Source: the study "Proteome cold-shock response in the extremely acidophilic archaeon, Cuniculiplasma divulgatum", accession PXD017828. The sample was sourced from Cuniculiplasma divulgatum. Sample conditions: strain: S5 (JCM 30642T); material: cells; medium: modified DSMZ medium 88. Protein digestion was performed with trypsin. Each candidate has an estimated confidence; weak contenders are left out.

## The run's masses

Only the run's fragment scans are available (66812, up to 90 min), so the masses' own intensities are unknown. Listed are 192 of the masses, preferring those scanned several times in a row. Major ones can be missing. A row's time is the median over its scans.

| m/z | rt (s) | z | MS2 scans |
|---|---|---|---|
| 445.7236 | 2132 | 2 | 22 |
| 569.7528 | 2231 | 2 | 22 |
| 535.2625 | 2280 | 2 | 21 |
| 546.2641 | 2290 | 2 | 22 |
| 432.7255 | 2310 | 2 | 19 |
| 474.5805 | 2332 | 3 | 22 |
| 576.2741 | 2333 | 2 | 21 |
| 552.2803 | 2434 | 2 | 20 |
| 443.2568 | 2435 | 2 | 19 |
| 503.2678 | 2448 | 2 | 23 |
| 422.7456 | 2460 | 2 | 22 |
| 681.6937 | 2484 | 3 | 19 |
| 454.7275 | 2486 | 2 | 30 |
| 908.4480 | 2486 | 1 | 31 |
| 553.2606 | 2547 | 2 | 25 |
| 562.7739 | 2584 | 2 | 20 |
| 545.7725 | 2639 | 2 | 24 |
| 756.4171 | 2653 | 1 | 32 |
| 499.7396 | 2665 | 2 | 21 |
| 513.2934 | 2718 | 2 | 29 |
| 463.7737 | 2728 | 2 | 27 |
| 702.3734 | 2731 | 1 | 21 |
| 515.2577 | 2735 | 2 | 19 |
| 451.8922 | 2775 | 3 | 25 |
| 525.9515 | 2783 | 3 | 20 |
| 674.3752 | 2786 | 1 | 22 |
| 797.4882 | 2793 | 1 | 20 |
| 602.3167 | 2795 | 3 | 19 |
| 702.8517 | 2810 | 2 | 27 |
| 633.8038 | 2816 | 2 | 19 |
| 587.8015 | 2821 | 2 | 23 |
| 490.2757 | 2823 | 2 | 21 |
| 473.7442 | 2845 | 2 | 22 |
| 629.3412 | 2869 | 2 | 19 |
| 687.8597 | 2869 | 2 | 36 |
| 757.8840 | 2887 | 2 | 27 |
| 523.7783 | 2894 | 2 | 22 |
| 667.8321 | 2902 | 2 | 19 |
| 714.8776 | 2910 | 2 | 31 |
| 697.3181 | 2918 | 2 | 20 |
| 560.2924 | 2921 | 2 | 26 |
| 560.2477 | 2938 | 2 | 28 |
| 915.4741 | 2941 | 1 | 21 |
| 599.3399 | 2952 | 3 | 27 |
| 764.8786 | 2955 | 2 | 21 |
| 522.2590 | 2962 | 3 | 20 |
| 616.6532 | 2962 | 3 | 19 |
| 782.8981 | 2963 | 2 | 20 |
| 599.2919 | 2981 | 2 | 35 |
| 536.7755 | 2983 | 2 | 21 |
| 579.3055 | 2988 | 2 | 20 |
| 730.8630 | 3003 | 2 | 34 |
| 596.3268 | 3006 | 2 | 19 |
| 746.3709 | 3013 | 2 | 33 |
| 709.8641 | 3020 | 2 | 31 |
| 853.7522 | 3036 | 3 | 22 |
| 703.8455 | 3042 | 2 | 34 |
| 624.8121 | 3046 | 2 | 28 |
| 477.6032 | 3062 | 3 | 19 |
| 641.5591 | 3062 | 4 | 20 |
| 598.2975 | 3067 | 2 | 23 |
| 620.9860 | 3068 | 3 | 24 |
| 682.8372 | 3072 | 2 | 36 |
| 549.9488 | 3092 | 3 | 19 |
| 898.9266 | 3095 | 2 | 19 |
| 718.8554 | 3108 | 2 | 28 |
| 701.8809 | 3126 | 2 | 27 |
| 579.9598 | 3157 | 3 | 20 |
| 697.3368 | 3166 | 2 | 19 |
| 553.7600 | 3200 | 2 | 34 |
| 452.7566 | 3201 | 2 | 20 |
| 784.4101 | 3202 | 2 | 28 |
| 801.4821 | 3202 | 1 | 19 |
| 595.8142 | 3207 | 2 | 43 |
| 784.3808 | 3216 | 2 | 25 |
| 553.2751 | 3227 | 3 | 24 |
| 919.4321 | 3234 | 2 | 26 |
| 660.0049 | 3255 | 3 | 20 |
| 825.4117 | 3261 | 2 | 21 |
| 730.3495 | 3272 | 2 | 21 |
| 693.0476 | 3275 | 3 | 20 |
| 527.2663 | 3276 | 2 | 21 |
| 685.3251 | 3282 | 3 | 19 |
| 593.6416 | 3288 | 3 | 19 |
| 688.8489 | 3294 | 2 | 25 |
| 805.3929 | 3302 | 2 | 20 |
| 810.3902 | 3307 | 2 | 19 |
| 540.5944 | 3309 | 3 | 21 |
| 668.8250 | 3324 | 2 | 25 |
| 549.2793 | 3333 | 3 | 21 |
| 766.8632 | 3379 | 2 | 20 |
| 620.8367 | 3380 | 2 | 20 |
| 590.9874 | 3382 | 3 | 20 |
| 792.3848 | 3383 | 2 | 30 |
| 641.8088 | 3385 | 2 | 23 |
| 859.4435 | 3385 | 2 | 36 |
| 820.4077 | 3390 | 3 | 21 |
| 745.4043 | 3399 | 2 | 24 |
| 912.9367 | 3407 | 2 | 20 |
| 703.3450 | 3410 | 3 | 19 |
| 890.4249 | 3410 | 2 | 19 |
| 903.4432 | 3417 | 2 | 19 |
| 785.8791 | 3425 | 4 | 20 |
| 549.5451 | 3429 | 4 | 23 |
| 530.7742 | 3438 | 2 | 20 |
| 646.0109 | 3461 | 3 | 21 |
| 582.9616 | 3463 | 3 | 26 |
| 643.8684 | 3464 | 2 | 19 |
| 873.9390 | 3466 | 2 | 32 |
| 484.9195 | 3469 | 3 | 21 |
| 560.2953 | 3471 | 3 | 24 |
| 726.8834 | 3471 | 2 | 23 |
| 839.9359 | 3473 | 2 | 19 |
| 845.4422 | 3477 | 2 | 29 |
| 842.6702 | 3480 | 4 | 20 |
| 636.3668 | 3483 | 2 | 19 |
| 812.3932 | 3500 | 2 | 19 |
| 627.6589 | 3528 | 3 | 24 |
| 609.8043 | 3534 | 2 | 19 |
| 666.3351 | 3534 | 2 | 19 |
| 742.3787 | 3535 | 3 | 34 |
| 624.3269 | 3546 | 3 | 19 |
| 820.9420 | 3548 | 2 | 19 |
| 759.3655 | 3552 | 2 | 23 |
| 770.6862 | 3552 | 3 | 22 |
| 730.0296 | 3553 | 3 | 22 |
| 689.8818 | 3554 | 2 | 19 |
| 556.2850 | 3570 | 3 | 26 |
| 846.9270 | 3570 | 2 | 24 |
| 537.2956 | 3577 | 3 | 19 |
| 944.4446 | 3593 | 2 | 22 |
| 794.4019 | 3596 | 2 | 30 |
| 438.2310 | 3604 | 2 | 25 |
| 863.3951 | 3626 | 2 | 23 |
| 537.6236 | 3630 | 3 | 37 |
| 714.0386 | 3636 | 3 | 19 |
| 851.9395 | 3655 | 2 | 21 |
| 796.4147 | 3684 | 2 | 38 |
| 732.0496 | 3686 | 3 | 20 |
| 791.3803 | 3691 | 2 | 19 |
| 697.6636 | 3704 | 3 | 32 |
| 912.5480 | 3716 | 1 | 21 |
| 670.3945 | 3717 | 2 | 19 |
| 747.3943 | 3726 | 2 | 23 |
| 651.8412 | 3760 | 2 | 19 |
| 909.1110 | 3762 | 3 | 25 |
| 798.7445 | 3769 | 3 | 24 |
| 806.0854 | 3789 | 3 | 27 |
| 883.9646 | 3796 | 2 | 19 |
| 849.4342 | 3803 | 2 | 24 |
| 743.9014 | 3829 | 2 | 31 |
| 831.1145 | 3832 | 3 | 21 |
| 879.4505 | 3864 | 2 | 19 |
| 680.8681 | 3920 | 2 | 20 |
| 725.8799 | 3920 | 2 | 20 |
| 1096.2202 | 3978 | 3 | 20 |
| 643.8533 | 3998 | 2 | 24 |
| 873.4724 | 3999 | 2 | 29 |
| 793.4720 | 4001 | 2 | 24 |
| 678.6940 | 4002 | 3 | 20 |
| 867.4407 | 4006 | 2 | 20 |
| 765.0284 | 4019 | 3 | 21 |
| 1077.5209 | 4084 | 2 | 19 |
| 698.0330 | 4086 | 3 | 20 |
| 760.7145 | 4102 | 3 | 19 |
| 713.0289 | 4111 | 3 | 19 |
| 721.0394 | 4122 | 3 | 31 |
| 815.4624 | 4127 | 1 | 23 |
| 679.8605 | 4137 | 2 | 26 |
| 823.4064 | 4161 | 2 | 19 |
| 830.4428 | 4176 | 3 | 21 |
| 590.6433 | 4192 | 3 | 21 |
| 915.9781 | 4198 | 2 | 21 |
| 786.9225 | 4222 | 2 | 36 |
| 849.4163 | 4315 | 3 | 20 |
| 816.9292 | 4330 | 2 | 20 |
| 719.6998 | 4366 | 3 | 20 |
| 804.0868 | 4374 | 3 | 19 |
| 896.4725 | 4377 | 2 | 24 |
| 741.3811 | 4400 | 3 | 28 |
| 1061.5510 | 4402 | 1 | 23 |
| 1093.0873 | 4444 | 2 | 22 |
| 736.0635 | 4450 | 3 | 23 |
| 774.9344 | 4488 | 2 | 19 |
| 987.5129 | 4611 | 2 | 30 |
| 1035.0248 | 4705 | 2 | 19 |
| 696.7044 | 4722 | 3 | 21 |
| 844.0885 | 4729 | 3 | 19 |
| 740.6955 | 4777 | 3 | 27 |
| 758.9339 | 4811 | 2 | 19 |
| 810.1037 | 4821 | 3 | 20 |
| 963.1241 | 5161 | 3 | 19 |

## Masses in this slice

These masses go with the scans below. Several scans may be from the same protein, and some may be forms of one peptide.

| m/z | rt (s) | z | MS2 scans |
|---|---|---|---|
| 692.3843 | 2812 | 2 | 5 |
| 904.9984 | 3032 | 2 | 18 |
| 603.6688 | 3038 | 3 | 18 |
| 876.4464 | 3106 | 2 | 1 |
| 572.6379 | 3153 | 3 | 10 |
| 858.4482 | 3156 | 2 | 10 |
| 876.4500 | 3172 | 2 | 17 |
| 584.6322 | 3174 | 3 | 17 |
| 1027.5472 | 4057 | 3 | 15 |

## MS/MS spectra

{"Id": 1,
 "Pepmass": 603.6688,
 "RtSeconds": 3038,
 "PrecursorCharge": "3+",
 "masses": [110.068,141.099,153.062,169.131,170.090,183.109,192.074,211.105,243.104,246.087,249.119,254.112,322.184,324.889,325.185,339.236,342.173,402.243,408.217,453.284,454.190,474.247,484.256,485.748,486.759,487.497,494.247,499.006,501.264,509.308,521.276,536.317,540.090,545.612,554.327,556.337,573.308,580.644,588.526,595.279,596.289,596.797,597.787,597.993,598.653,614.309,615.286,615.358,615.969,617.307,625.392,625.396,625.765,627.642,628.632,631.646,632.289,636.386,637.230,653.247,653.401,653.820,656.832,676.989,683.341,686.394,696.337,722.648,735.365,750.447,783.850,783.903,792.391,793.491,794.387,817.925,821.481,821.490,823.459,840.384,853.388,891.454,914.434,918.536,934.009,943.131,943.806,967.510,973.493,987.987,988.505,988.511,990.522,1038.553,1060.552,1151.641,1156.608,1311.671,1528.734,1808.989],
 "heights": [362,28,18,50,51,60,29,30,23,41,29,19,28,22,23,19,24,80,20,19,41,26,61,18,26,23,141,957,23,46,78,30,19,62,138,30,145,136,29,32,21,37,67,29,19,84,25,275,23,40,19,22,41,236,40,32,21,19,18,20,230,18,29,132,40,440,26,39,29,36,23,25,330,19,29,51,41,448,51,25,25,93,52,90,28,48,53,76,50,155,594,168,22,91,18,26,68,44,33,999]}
Explained peaks: 474.247 y(4) | 735.365 y(6) | 792.391 y(7) | 891.454 y(8) | 988.511 y(9) | 1156.608 y(11) | 339.236 b(3) | 453.284 b(4) | 554.327 b(5) | 653.401 b(6) | 750.447 b(7) | 821.490 b(8) | 918.536 b(9) | 509.308 b(10)^2 | 485.748 y(9)-H2O^2 | 521.276 y(10)-H2O^2 | 783.903 y(15)-NH3^2 | 536.317 b(5)-H2O | 402.243 b(8)-H2O^2 | 793.491 a(8) | 597.993 precursor-NH3^3 | 1808.989 precursor | 325.185 internal PIN
Candidate peptides: {"KPINTVPAPVGNFETPK": "near certain"}
Source protein: Electron transfer flavoprotein subunit beta (CPM_1873, A0A1N5WPW0)

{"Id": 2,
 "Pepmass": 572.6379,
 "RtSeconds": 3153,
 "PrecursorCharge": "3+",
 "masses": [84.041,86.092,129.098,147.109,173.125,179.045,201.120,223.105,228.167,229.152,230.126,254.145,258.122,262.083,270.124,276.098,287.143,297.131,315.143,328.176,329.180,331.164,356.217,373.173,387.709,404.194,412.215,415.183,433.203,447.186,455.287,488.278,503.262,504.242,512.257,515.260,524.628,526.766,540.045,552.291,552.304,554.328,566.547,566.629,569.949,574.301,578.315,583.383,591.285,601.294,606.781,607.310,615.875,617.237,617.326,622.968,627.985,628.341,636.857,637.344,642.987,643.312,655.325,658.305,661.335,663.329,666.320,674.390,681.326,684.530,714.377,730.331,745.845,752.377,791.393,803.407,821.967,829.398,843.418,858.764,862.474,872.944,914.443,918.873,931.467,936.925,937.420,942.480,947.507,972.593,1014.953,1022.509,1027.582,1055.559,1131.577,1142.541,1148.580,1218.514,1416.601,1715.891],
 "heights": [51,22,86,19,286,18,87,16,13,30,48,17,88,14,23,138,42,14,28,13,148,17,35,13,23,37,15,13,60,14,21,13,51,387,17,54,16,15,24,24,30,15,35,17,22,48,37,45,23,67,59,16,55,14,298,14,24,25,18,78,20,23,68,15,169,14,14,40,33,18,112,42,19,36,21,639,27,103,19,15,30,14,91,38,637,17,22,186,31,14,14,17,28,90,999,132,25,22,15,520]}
Explained peaks: 179.045 y(1) | 276.098 y(2) | 404.194 y(3) | 503.262 y(4) | 574.301 y(5) | 661.335 y(6) | 387.709 y(7)^2 | 1131.577 y(10) | 752.377 y(13)^2 | 829.398 b(7) | 942.480 b(8) | 1055.559 b(9) | 607.310 b(11)^2 | 643.312 y(6)-H2O | 566.629 precursor-H2O^3 | 1715.891 precursor | 356.217 internal EII | 373.173 internal DEK
Candidate peptides: {"VLDEKDEIISAVKPC(+57.02)": "near certain"}
Source protein: Electron transfer flavoprotein subunit beta (CPM_1873, A0A1N5WPW0)

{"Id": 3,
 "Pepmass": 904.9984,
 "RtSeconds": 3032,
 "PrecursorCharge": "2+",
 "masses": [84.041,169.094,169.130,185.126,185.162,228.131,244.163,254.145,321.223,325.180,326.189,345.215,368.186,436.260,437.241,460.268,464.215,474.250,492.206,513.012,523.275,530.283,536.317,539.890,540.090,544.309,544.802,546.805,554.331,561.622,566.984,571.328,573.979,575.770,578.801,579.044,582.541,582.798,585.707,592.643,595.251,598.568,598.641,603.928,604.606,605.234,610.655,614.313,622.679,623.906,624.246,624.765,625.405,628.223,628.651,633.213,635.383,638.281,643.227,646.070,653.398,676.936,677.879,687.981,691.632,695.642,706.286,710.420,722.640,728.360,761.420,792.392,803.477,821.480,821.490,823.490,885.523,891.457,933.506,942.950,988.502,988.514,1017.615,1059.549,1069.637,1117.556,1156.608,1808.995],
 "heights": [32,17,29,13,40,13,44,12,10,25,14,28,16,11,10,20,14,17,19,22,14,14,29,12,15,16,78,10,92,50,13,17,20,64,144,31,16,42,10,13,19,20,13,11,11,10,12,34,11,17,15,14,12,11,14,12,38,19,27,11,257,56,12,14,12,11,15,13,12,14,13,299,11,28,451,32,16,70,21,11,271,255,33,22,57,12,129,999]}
The same neutral mass as scan 1, at another charge and at about the same time. Shared peaks include scan 1's b(5), b(6), b(8), y(4), y(7), y(8), y(9) and y(11).
Explained peaks: 244.163 y(2) | 345.215 y(3) | 474.250 y(4) | 792.392 y(7) | 891.457 y(8) | 988.514 y(9) | 1059.549 y(10) | 530.283 y(10)^2 | 1156.608 y(11) | 578.801 y(11)^2 | 554.331 b(5) | 653.398 b(6) | 821.490 b(8) | 1017.615 b(10) | 321.223 b(3)-H2O | 436.260 b(4)-NH3 | 536.317 b(5)-H2O | 635.383 b(6)-H2O | 803.477 b(8)-H2O | 625.405 a(6) | 1808.995 precursor
Candidate peptides: {"KPINTVPAPVGNFETPK": "near certain"}
Source protein: Electron transfer flavoprotein subunit beta (CPM_1873, A0A1N5WPW0)

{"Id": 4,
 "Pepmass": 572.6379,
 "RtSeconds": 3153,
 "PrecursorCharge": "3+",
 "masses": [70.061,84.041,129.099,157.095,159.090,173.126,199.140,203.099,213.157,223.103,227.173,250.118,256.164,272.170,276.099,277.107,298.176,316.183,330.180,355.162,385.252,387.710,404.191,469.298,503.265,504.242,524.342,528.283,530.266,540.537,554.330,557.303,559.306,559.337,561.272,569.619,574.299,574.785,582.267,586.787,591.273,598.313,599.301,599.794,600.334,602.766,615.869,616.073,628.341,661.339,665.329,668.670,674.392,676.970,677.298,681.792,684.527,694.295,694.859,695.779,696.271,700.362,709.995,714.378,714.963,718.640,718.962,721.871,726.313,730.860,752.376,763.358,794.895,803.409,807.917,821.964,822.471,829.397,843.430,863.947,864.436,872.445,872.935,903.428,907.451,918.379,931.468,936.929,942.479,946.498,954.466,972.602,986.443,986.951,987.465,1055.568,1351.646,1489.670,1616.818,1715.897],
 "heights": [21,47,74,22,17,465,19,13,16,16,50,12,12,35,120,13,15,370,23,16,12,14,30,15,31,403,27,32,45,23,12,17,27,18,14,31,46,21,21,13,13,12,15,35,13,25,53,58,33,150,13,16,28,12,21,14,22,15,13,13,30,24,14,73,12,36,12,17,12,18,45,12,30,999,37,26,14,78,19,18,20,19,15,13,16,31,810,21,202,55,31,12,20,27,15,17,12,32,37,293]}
Same precursor as scan 2 and at about the same time. Shared peaks include that scan's b(9), y(2), y(3), y(4), y(5), y(6), y(7)^2 and y(13)^2.
Explained peaks: 276.099 y(2) | 404.191 y(3) | 503.265 y(4) | 574.299 y(5) | 661.339 y(6) | 387.710 y(7)^2 | 694.859 y(12)^2 | 752.376 y(13)^2 | 1616.818 y(14) | 213.157 b(2) | 700.362 b(6) | 829.397 b(7) | 942.479 b(8) | 1055.568 b(9) | 528.283 b(9)^2 | 598.313 b(11)-H2O^2 | 1715.897 precursor
Candidate peptides: {"VLDEKDEIISAVKPC(+57.02)": "very likely"}
Source protein: Electron transfer flavoprotein subunit beta (CPM_1873, A0A1N5WPW0)

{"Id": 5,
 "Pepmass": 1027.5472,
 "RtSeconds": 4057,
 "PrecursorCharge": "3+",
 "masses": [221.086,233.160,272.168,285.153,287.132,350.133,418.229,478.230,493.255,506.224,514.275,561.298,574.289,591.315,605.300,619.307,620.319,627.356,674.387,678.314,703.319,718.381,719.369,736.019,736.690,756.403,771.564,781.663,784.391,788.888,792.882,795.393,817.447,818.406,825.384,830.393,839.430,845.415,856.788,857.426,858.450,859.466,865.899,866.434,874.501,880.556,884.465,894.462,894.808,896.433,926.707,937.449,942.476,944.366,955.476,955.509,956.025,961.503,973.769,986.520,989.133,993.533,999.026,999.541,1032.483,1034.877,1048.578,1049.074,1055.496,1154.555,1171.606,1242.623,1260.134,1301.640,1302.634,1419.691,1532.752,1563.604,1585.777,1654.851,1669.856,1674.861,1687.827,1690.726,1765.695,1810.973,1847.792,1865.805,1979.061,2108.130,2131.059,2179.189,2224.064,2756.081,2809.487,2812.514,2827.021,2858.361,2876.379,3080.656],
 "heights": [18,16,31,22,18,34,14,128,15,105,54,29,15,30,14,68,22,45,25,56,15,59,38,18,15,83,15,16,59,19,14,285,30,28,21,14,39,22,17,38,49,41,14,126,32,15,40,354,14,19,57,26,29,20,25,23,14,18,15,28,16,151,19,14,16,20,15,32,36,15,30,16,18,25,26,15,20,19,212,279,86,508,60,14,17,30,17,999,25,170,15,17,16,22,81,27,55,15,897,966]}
Explained peaks: 272.168 y(2) | 514.275 y(4) | 627.356 y(5) | 756.403 y(6) | 884.465 y(7) | 493.255 y(8)^2 | 1171.606 y(10) | 942.476 b(8) | 1810.973 b(16) | 955.509 b(17)^2 | 999.026 b(18)^2 | 1048.578 b(19)^2 | 2809.487 b(25) | 866.434 y(7)-H2O | 961.503 y(17)-NH3^2 | 1979.061 b(18)-H2O | 2179.189 b(20)-H2O | 1049.074 b(19)^2 isotope
Candidate peptides: {"VLDEKDEIISAVKPC(+57.02)IVSVTQEINQPR": "very likely"}
Source protein: Electron transfer flavoprotein subunit beta (CPM_1873, A0A1N5WPW0)

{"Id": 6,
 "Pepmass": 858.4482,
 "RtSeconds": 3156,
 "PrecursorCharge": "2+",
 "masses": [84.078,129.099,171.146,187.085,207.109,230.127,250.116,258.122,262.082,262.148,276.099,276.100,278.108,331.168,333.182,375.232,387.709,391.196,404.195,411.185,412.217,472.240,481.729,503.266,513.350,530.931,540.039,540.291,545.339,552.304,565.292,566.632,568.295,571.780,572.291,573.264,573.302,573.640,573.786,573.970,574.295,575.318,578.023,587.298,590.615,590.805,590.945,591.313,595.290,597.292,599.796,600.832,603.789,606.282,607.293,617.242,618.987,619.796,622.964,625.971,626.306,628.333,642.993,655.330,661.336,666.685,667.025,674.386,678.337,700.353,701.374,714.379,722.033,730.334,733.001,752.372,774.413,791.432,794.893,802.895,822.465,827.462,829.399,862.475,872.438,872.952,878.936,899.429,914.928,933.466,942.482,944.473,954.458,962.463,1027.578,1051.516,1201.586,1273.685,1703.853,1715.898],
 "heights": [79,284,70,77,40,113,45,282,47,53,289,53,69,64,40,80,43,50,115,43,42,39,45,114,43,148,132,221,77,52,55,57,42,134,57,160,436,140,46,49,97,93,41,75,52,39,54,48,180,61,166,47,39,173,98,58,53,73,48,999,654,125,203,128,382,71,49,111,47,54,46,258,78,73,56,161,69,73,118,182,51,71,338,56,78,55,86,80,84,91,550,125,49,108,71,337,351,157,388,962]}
Same neutral mass as scan 2, at another charge and at about the same time. The peaks in common include that scan's b(8), y(2), y(3), y(4), y(5), y(6), y(7)^2 and y(13)^2.
Explained peaks: 276.100 y(2) | 404.195 y(3) | 503.266 y(4) | 574.295 y(5) | 661.336 y(6) | 774.413 y(7) | 387.709 y(7)^2 | 752.372 y(13)^2 | 700.353 b(6) | 829.399 b(7) | 942.482 b(8) | 568.295 b(5)-NH3 | 1715.898 precursor
Candidate peptides: {"VLDEKDEIISAVKPC(+57.02)": "very likely"}
Source protein: Electron transfer flavoprotein subunit beta (CPM_1873, A0A1N5WPW0)

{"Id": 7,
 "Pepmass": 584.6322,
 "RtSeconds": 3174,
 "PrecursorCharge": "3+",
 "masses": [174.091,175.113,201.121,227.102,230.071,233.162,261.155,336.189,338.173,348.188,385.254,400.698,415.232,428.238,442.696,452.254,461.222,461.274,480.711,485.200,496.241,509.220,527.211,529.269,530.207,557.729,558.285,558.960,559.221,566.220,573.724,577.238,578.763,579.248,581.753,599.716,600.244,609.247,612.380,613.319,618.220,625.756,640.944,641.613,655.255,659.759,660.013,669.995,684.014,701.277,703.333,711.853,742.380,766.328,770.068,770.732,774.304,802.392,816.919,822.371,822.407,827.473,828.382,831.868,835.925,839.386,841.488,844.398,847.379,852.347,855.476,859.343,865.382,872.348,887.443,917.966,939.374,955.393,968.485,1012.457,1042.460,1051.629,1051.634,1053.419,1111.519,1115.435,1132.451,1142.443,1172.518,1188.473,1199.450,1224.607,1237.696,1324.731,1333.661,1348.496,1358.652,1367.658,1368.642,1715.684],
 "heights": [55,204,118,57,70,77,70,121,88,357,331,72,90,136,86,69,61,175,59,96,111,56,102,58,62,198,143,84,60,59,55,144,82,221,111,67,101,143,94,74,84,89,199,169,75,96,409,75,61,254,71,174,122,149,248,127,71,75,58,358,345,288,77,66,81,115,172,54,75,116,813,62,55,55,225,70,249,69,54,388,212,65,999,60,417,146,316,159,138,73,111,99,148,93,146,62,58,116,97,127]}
Explained peaks: 385.254 y(3) | 612.380 y(5) | 841.488 y(7) | 1051.629 y(9) | 1237.696 y(11) | 1324.731 y(12) | 701.277 b(7) | 1012.457 b(10) | 1367.658 b(13) | 816.919 y(15)-H2O^2
Candidate peptides: {"TDPNSGEPLTQNIPLR": "very likely"}
Source protein: Electron transfer flavoprotein subunit beta (CPM_1873, A0A1N5WPW0)

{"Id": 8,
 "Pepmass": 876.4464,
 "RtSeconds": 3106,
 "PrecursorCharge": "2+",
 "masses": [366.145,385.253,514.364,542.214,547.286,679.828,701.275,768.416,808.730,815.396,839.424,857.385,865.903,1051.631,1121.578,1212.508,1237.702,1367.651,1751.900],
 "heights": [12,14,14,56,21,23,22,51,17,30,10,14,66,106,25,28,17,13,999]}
The same neutral mass as scan 7, in a different charge state. The peaks in common include that scan's b(7), b(13), y(3), y(9) and y(11).
Explained peaks: 385.253 y(3) | 1051.631 y(9) | 1237.702 y(11) | 768.416 y(14)^2 | 701.275 b(7) | 1367.651 b(13) | 1751.900 precursor
Candidate peptides: {"TDPNSGEPLTQNIPLR": "very likely"}
Source protein: Electron transfer flavoprotein subunit beta (CPM_1873, A0A1N5WPW0)

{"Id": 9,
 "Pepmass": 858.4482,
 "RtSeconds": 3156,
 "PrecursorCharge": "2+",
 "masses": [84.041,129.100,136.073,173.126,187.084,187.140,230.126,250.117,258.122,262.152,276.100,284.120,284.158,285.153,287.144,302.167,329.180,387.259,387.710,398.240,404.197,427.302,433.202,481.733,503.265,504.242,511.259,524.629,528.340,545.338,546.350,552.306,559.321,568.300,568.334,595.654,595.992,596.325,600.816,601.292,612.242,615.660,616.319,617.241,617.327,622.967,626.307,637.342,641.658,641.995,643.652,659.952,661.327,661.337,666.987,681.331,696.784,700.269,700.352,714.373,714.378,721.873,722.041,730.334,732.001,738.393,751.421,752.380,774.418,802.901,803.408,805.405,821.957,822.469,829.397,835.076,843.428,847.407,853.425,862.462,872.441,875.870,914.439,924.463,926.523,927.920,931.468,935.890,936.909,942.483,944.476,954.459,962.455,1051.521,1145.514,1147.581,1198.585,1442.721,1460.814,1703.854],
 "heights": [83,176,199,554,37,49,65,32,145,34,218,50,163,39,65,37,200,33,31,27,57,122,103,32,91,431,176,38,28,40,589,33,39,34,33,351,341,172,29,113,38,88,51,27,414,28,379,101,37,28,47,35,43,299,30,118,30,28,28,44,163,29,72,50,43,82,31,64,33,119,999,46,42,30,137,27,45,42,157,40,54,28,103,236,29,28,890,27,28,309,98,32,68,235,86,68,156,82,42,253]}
Same precursor as scan 6 and at about the same time. Recurring here: that scan's b(8), y(2), y(3), y(4), y(6), y(7), y(7)^2 and y(13)^2.
Explained peaks: 276.100 y(2) | 404.197 y(3) | 503.265 y(4) | 661.337 y(6) | 774.418 y(7) | 387.710 y(7)^2 | 752.380 y(13)^2 | 700.352 b(6) | 829.397 b(7) | 942.483 b(8) | 568.300 b(5)-NH3 | 924.463 b(8)-H2O
Candidate peptides: {"VLDEKDEIISAVKPC(+57.02)": "toss-up"}
Source protein: Electron transfer flavoprotein subunit beta (CPM_1873, A0A1N5WPW0), if the peptide is right

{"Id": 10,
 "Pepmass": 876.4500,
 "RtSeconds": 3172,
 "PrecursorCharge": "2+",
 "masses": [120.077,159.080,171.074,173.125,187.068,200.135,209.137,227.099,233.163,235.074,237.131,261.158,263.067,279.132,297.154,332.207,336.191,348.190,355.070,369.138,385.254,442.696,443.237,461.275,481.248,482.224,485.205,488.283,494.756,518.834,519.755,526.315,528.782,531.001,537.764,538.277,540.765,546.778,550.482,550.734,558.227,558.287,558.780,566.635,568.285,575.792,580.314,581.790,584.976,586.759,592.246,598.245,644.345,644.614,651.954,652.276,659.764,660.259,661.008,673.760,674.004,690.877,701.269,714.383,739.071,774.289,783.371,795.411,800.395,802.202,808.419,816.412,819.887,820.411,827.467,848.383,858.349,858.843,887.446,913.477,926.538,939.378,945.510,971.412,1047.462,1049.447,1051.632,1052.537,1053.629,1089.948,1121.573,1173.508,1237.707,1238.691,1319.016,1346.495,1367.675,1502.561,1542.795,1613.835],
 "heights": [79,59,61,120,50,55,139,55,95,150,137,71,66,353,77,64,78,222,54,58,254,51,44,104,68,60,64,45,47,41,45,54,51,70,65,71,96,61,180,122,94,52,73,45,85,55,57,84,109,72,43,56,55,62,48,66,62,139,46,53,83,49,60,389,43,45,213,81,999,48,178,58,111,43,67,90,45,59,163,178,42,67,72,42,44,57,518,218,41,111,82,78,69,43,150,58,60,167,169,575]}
Same precursor as scan 8. The peaks in common include that scan's b(7), y(3), y(9) and y(11).
Explained peaks: 385.254 y(3) | 1051.632 y(9) | 526.315 y(9)^2 | 1237.707 y(11) | 701.269 b(7)
Candidate peptides: {"TDPNSGEPLTQNIPLR": "toss-up"}
Source protein: Electron transfer flavoprotein subunit beta (CPM_1873, A0A1N5WPW0), if the peptide is right

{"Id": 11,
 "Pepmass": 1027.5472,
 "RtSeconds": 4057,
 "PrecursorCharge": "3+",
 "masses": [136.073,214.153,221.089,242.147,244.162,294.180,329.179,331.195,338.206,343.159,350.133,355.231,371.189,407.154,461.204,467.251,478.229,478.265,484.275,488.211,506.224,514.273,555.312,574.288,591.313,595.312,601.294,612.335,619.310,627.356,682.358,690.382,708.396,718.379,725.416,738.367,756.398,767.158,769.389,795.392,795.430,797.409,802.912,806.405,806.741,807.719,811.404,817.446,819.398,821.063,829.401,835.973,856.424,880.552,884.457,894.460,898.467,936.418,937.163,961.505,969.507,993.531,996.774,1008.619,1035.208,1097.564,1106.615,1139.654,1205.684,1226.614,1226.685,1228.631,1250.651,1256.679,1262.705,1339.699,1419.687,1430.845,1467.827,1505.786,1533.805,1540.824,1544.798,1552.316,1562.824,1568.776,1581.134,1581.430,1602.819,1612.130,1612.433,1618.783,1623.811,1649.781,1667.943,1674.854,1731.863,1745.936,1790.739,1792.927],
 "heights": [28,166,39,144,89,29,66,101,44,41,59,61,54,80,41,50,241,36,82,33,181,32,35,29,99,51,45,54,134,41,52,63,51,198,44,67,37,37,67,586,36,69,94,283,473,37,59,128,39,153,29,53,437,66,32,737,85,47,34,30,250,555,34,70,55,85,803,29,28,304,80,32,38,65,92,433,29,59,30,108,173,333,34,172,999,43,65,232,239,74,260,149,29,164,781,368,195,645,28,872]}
Same precursor as scan 5 and at about the same time. The peaks in common include scan 5's y(4), y(5), y(6) and y(7).
Explained peaks: 514.273 y(4) | 627.356 y(5) | 756.398 y(6) | 884.457 y(7) | 829.401 b(7) | 1623.811 y(14)-NH3 | 961.505 y(17)-NH3^2 | 1540.824 precursor^2
Candidate peptides: {"VLDEKDEIISAVKPC(+57.02)IVSVTQEINQPR": "toss-up"}
Source protein: Electron transfer flavoprotein subunit beta (CPM_1873, A0A1N5WPW0), if the peptide is right

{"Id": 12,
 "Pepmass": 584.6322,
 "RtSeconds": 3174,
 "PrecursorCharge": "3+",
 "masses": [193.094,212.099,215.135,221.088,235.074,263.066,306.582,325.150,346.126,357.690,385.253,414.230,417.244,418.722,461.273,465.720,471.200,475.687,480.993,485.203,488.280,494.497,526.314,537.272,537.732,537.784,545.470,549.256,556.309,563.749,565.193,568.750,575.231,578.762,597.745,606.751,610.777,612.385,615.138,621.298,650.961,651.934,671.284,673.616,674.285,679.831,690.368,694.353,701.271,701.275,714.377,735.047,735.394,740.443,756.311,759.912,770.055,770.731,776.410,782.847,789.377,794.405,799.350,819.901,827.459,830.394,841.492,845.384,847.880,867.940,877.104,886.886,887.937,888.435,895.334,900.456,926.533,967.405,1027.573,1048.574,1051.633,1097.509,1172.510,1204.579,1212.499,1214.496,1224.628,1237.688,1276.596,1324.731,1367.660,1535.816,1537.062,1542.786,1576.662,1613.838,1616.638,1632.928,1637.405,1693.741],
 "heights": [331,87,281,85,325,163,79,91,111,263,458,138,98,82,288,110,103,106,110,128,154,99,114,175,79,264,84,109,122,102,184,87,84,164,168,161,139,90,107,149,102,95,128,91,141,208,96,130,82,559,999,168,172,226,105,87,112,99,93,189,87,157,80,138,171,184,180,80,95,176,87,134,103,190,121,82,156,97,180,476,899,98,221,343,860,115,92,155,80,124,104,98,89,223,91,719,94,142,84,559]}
The same precursor as scan 7 and at about the same time. The peaks in common include that scan's b(7), b(13), y(3), y(5), y(7), y(9), y(11) and y(12).
Explained peaks: 385.253 y(3) | 612.385 y(5) | 740.443 y(6) | 841.492 y(7) | 1051.633 y(9) | 526.314 y(9)^2 | 1237.688 y(11) | 1324.731 y(12) | 1535.816 y(14) | 701.275 b(7) | 1367.660 b(13) | 759.912 y(14)-NH3^2
Candidate peptides: {"TDPNSGEPLTQNIPLR": "near certain"}
Source protein: Electron transfer flavoprotein subunit beta (CPM_1873, A0A1N5WPW0)

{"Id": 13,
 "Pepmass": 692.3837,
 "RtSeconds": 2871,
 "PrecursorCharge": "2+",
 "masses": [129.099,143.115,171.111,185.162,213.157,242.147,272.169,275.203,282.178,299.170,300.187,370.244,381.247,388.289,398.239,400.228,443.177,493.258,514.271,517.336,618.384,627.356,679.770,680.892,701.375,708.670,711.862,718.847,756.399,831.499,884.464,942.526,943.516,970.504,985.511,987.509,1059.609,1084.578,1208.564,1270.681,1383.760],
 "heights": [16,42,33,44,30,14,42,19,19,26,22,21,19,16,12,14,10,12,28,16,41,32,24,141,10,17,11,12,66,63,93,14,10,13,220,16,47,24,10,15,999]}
Compared with scan 5, this peptide measures about 1696.87 Da lighter. Shared peaks include that scan's y(2), y(4), y(5), y(6), y(7) and y(8)^2.
Explained peaks: 272.169 y(2) | 400.228 y(3) | 514.271 y(4) | 627.356 y(5) | 756.399 y(6) | 884.464 y(7) | 985.511 y(8) | 493.258 y(8)^2 | 1084.578 y(9) | 1270.681 y(11) | 213.157 b(2) | 300.187 b(3) | 282.178 b(3)-H2O | 381.247 b(4)-H2O | 185.162 a(2) | 1383.760 precursor
Candidate peptides: {"IVSVTQEINQPR": "near certain"}
Source protein: Electron transfer flavoprotein subunit beta (CPM_1873, A0A1N5WPW0)

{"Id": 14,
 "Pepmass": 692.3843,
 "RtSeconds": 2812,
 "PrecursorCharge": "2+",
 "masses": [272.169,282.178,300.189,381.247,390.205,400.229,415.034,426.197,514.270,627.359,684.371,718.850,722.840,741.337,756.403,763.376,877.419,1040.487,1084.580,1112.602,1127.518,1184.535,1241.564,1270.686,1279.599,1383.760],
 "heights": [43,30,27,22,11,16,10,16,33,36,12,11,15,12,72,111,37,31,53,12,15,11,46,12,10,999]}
The same precursor as scan 13. Shared peaks include that scan's b(3), y(2), y(3), y(4), y(5), y(6), y(9) and y(11).
Explained peaks: 272.169 y(2) | 400.229 y(3) | 514.270 y(4) | 627.359 y(5) | 756.403 y(6) | 1084.580 y(9) | 1270.686 y(11) | 300.189 b(3) | 1112.602 b(10) | 282.178 b(3)-H2O | 381.247 b(4)-H2O | 1383.760 precursor
Candidate peptides: {"IVSVTQEINQPR": "near certain"}
Source protein: Electron transfer flavoprotein subunit beta (CPM_1873, A0A1N5WPW0)

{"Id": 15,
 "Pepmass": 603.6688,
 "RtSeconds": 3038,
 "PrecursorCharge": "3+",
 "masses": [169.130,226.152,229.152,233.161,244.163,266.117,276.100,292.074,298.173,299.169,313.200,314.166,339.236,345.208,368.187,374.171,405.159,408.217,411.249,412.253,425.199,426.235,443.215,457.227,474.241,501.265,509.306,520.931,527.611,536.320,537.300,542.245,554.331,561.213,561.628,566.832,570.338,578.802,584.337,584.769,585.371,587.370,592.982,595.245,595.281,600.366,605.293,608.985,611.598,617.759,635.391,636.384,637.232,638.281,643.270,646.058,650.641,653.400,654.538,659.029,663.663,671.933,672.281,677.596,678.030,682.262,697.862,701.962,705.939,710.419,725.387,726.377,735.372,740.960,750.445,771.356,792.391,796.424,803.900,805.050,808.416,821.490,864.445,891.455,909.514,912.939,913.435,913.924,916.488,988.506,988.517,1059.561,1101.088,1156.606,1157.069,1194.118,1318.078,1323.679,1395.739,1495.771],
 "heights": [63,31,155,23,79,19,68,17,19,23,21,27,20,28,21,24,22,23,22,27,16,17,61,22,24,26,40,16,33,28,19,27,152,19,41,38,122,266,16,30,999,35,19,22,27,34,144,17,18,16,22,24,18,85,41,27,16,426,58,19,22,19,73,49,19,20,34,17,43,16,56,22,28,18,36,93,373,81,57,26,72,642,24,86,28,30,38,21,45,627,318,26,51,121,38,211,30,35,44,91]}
Same precursor as scan 1 and at about the same time. Recurring here: scan 1's b(7), b(8), b(10)^2, y(6), y(7), y(8), y(9) and y(11).
Explained peaks: 244.163 y(2) | 345.208 y(3) | 735.372 y(6) | 368.187 y(6)^2 | 792.391 y(7) | 891.455 y(8) | 988.506 y(9) | 1059.561 y(10) | 1156.606 y(11) | 578.802 y(11)^2 | 226.152 b(2) | 339.236 b(3) | 554.331 b(5) | 653.400 b(6) | 750.445 b(7) | 821.490 b(8) | 411.249 b(8)^2 | 509.306 b(10)^2 | 457.227 y(4)-NH3 | 536.320 b(5)-H2O | 537.300 b(5)-NH3 | 635.391 b(6)-H2O | 636.384 b(6)-NH3 | 298.173 internal TVP | 426.235 internal PINT
Candidate peptides: {"KPINTVPAPVGNFETPK": "near certain"}
Source protein: Electron transfer flavoprotein subunit beta (CPM_1873, A0A1N5WPW0)

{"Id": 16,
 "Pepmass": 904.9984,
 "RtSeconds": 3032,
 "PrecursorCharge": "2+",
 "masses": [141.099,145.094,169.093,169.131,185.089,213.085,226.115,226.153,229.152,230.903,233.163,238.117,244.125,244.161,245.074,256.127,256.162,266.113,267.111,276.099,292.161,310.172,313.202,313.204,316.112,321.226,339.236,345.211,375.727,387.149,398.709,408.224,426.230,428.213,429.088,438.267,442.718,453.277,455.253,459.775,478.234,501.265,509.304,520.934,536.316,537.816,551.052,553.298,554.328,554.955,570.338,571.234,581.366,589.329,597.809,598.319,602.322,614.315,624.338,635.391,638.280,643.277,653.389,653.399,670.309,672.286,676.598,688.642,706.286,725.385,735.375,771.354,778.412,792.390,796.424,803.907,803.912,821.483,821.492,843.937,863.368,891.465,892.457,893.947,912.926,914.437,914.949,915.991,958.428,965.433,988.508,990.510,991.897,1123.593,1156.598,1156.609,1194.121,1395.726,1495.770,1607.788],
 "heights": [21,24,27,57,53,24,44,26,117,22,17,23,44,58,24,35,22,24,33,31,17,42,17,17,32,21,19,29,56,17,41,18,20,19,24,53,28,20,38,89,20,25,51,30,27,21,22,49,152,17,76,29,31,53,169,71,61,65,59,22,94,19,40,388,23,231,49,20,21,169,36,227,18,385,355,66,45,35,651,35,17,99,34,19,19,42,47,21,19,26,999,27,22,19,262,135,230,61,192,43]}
The same precursor as scan 3 and at about the same time. Recurring here: that scan's b(6), b(8), y(2), y(3), y(7), y(8), y(9) and y(11).
Explained peaks: 244.161 y(2) | 345.211 y(3) | 735.375 y(6) | 792.390 y(7) | 891.465 y(8) | 988.508 y(9) | 1156.598 y(11) | 226.153 b(2) | 339.236 b(3) | 453.277 b(4) | 554.328 b(5) | 653.399 b(6) | 821.492 b(8) | 459.775 b(9)^2 | 509.304 b(10)^2 | 537.816 b(11)^2 | 321.226 b(3)-H2O | 536.316 b(5)-H2O | 635.391 b(6)-H2O
Candidate peptides: {"KPINTVPAPVGNFETPK": "near certain"}
Source protein: Electron transfer flavoprotein subunit beta (CPM_1873, A0A1N5WPW0)

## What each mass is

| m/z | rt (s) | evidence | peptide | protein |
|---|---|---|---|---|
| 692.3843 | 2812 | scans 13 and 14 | IVSVTQEINQPR | Electron transfer flavoprotein subunit beta (A0A1N5WPW0) |
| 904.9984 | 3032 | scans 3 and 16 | KPINTVPAPVGNFETPK | Electron transfer flavoprotein subunit beta (A0A1N5WPW0) |
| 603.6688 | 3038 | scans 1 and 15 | KPINTVPAPVGNFETPK | Electron transfer flavoprotein subunit beta (A0A1N5WPW0) |
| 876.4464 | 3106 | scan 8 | TDPNSGEPLTQNIPLR | Electron transfer flavoprotein subunit beta (A0A1N5WPW0) |
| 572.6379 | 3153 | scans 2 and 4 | VLDEKDEIISAVKPC(+57.02) | Electron transfer flavoprotein subunit beta (A0A1N5WPW0) |
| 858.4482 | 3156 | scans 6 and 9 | VLDEKDEIISAVKPC(+57.02) | Electron transfer flavoprotein subunit beta (A0A1N5WPW0) |
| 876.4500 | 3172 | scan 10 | TDPNSGEPLTQNIPLR (uncertain) | Electron transfer flavoprotein subunit beta (A0A1N5WPW0), if the peptide is right |
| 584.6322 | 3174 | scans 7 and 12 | TDPNSGEPLTQNIPLR | Electron transfer flavoprotein subunit beta (A0A1N5WPW0) |
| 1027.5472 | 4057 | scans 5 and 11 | VLDEKDEIISAVKPC(+57.02)IVSVTQEINQPR | Electron transfer flavoprotein subunit beta (A0A1N5WPW0) |

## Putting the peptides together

- Scans 1, 2, 3, 4, 5, 6, 7, 8, 12, 13, 14, 15 and 16: 5 peptides of Electron transfer flavoprotein subunit beta (CPM_1873, A0A1N5WPW0). These scans cover residues 20-35, 159-185 and 198-214 of its 249 residues. Scans 9, 10 and 11 may belong here too.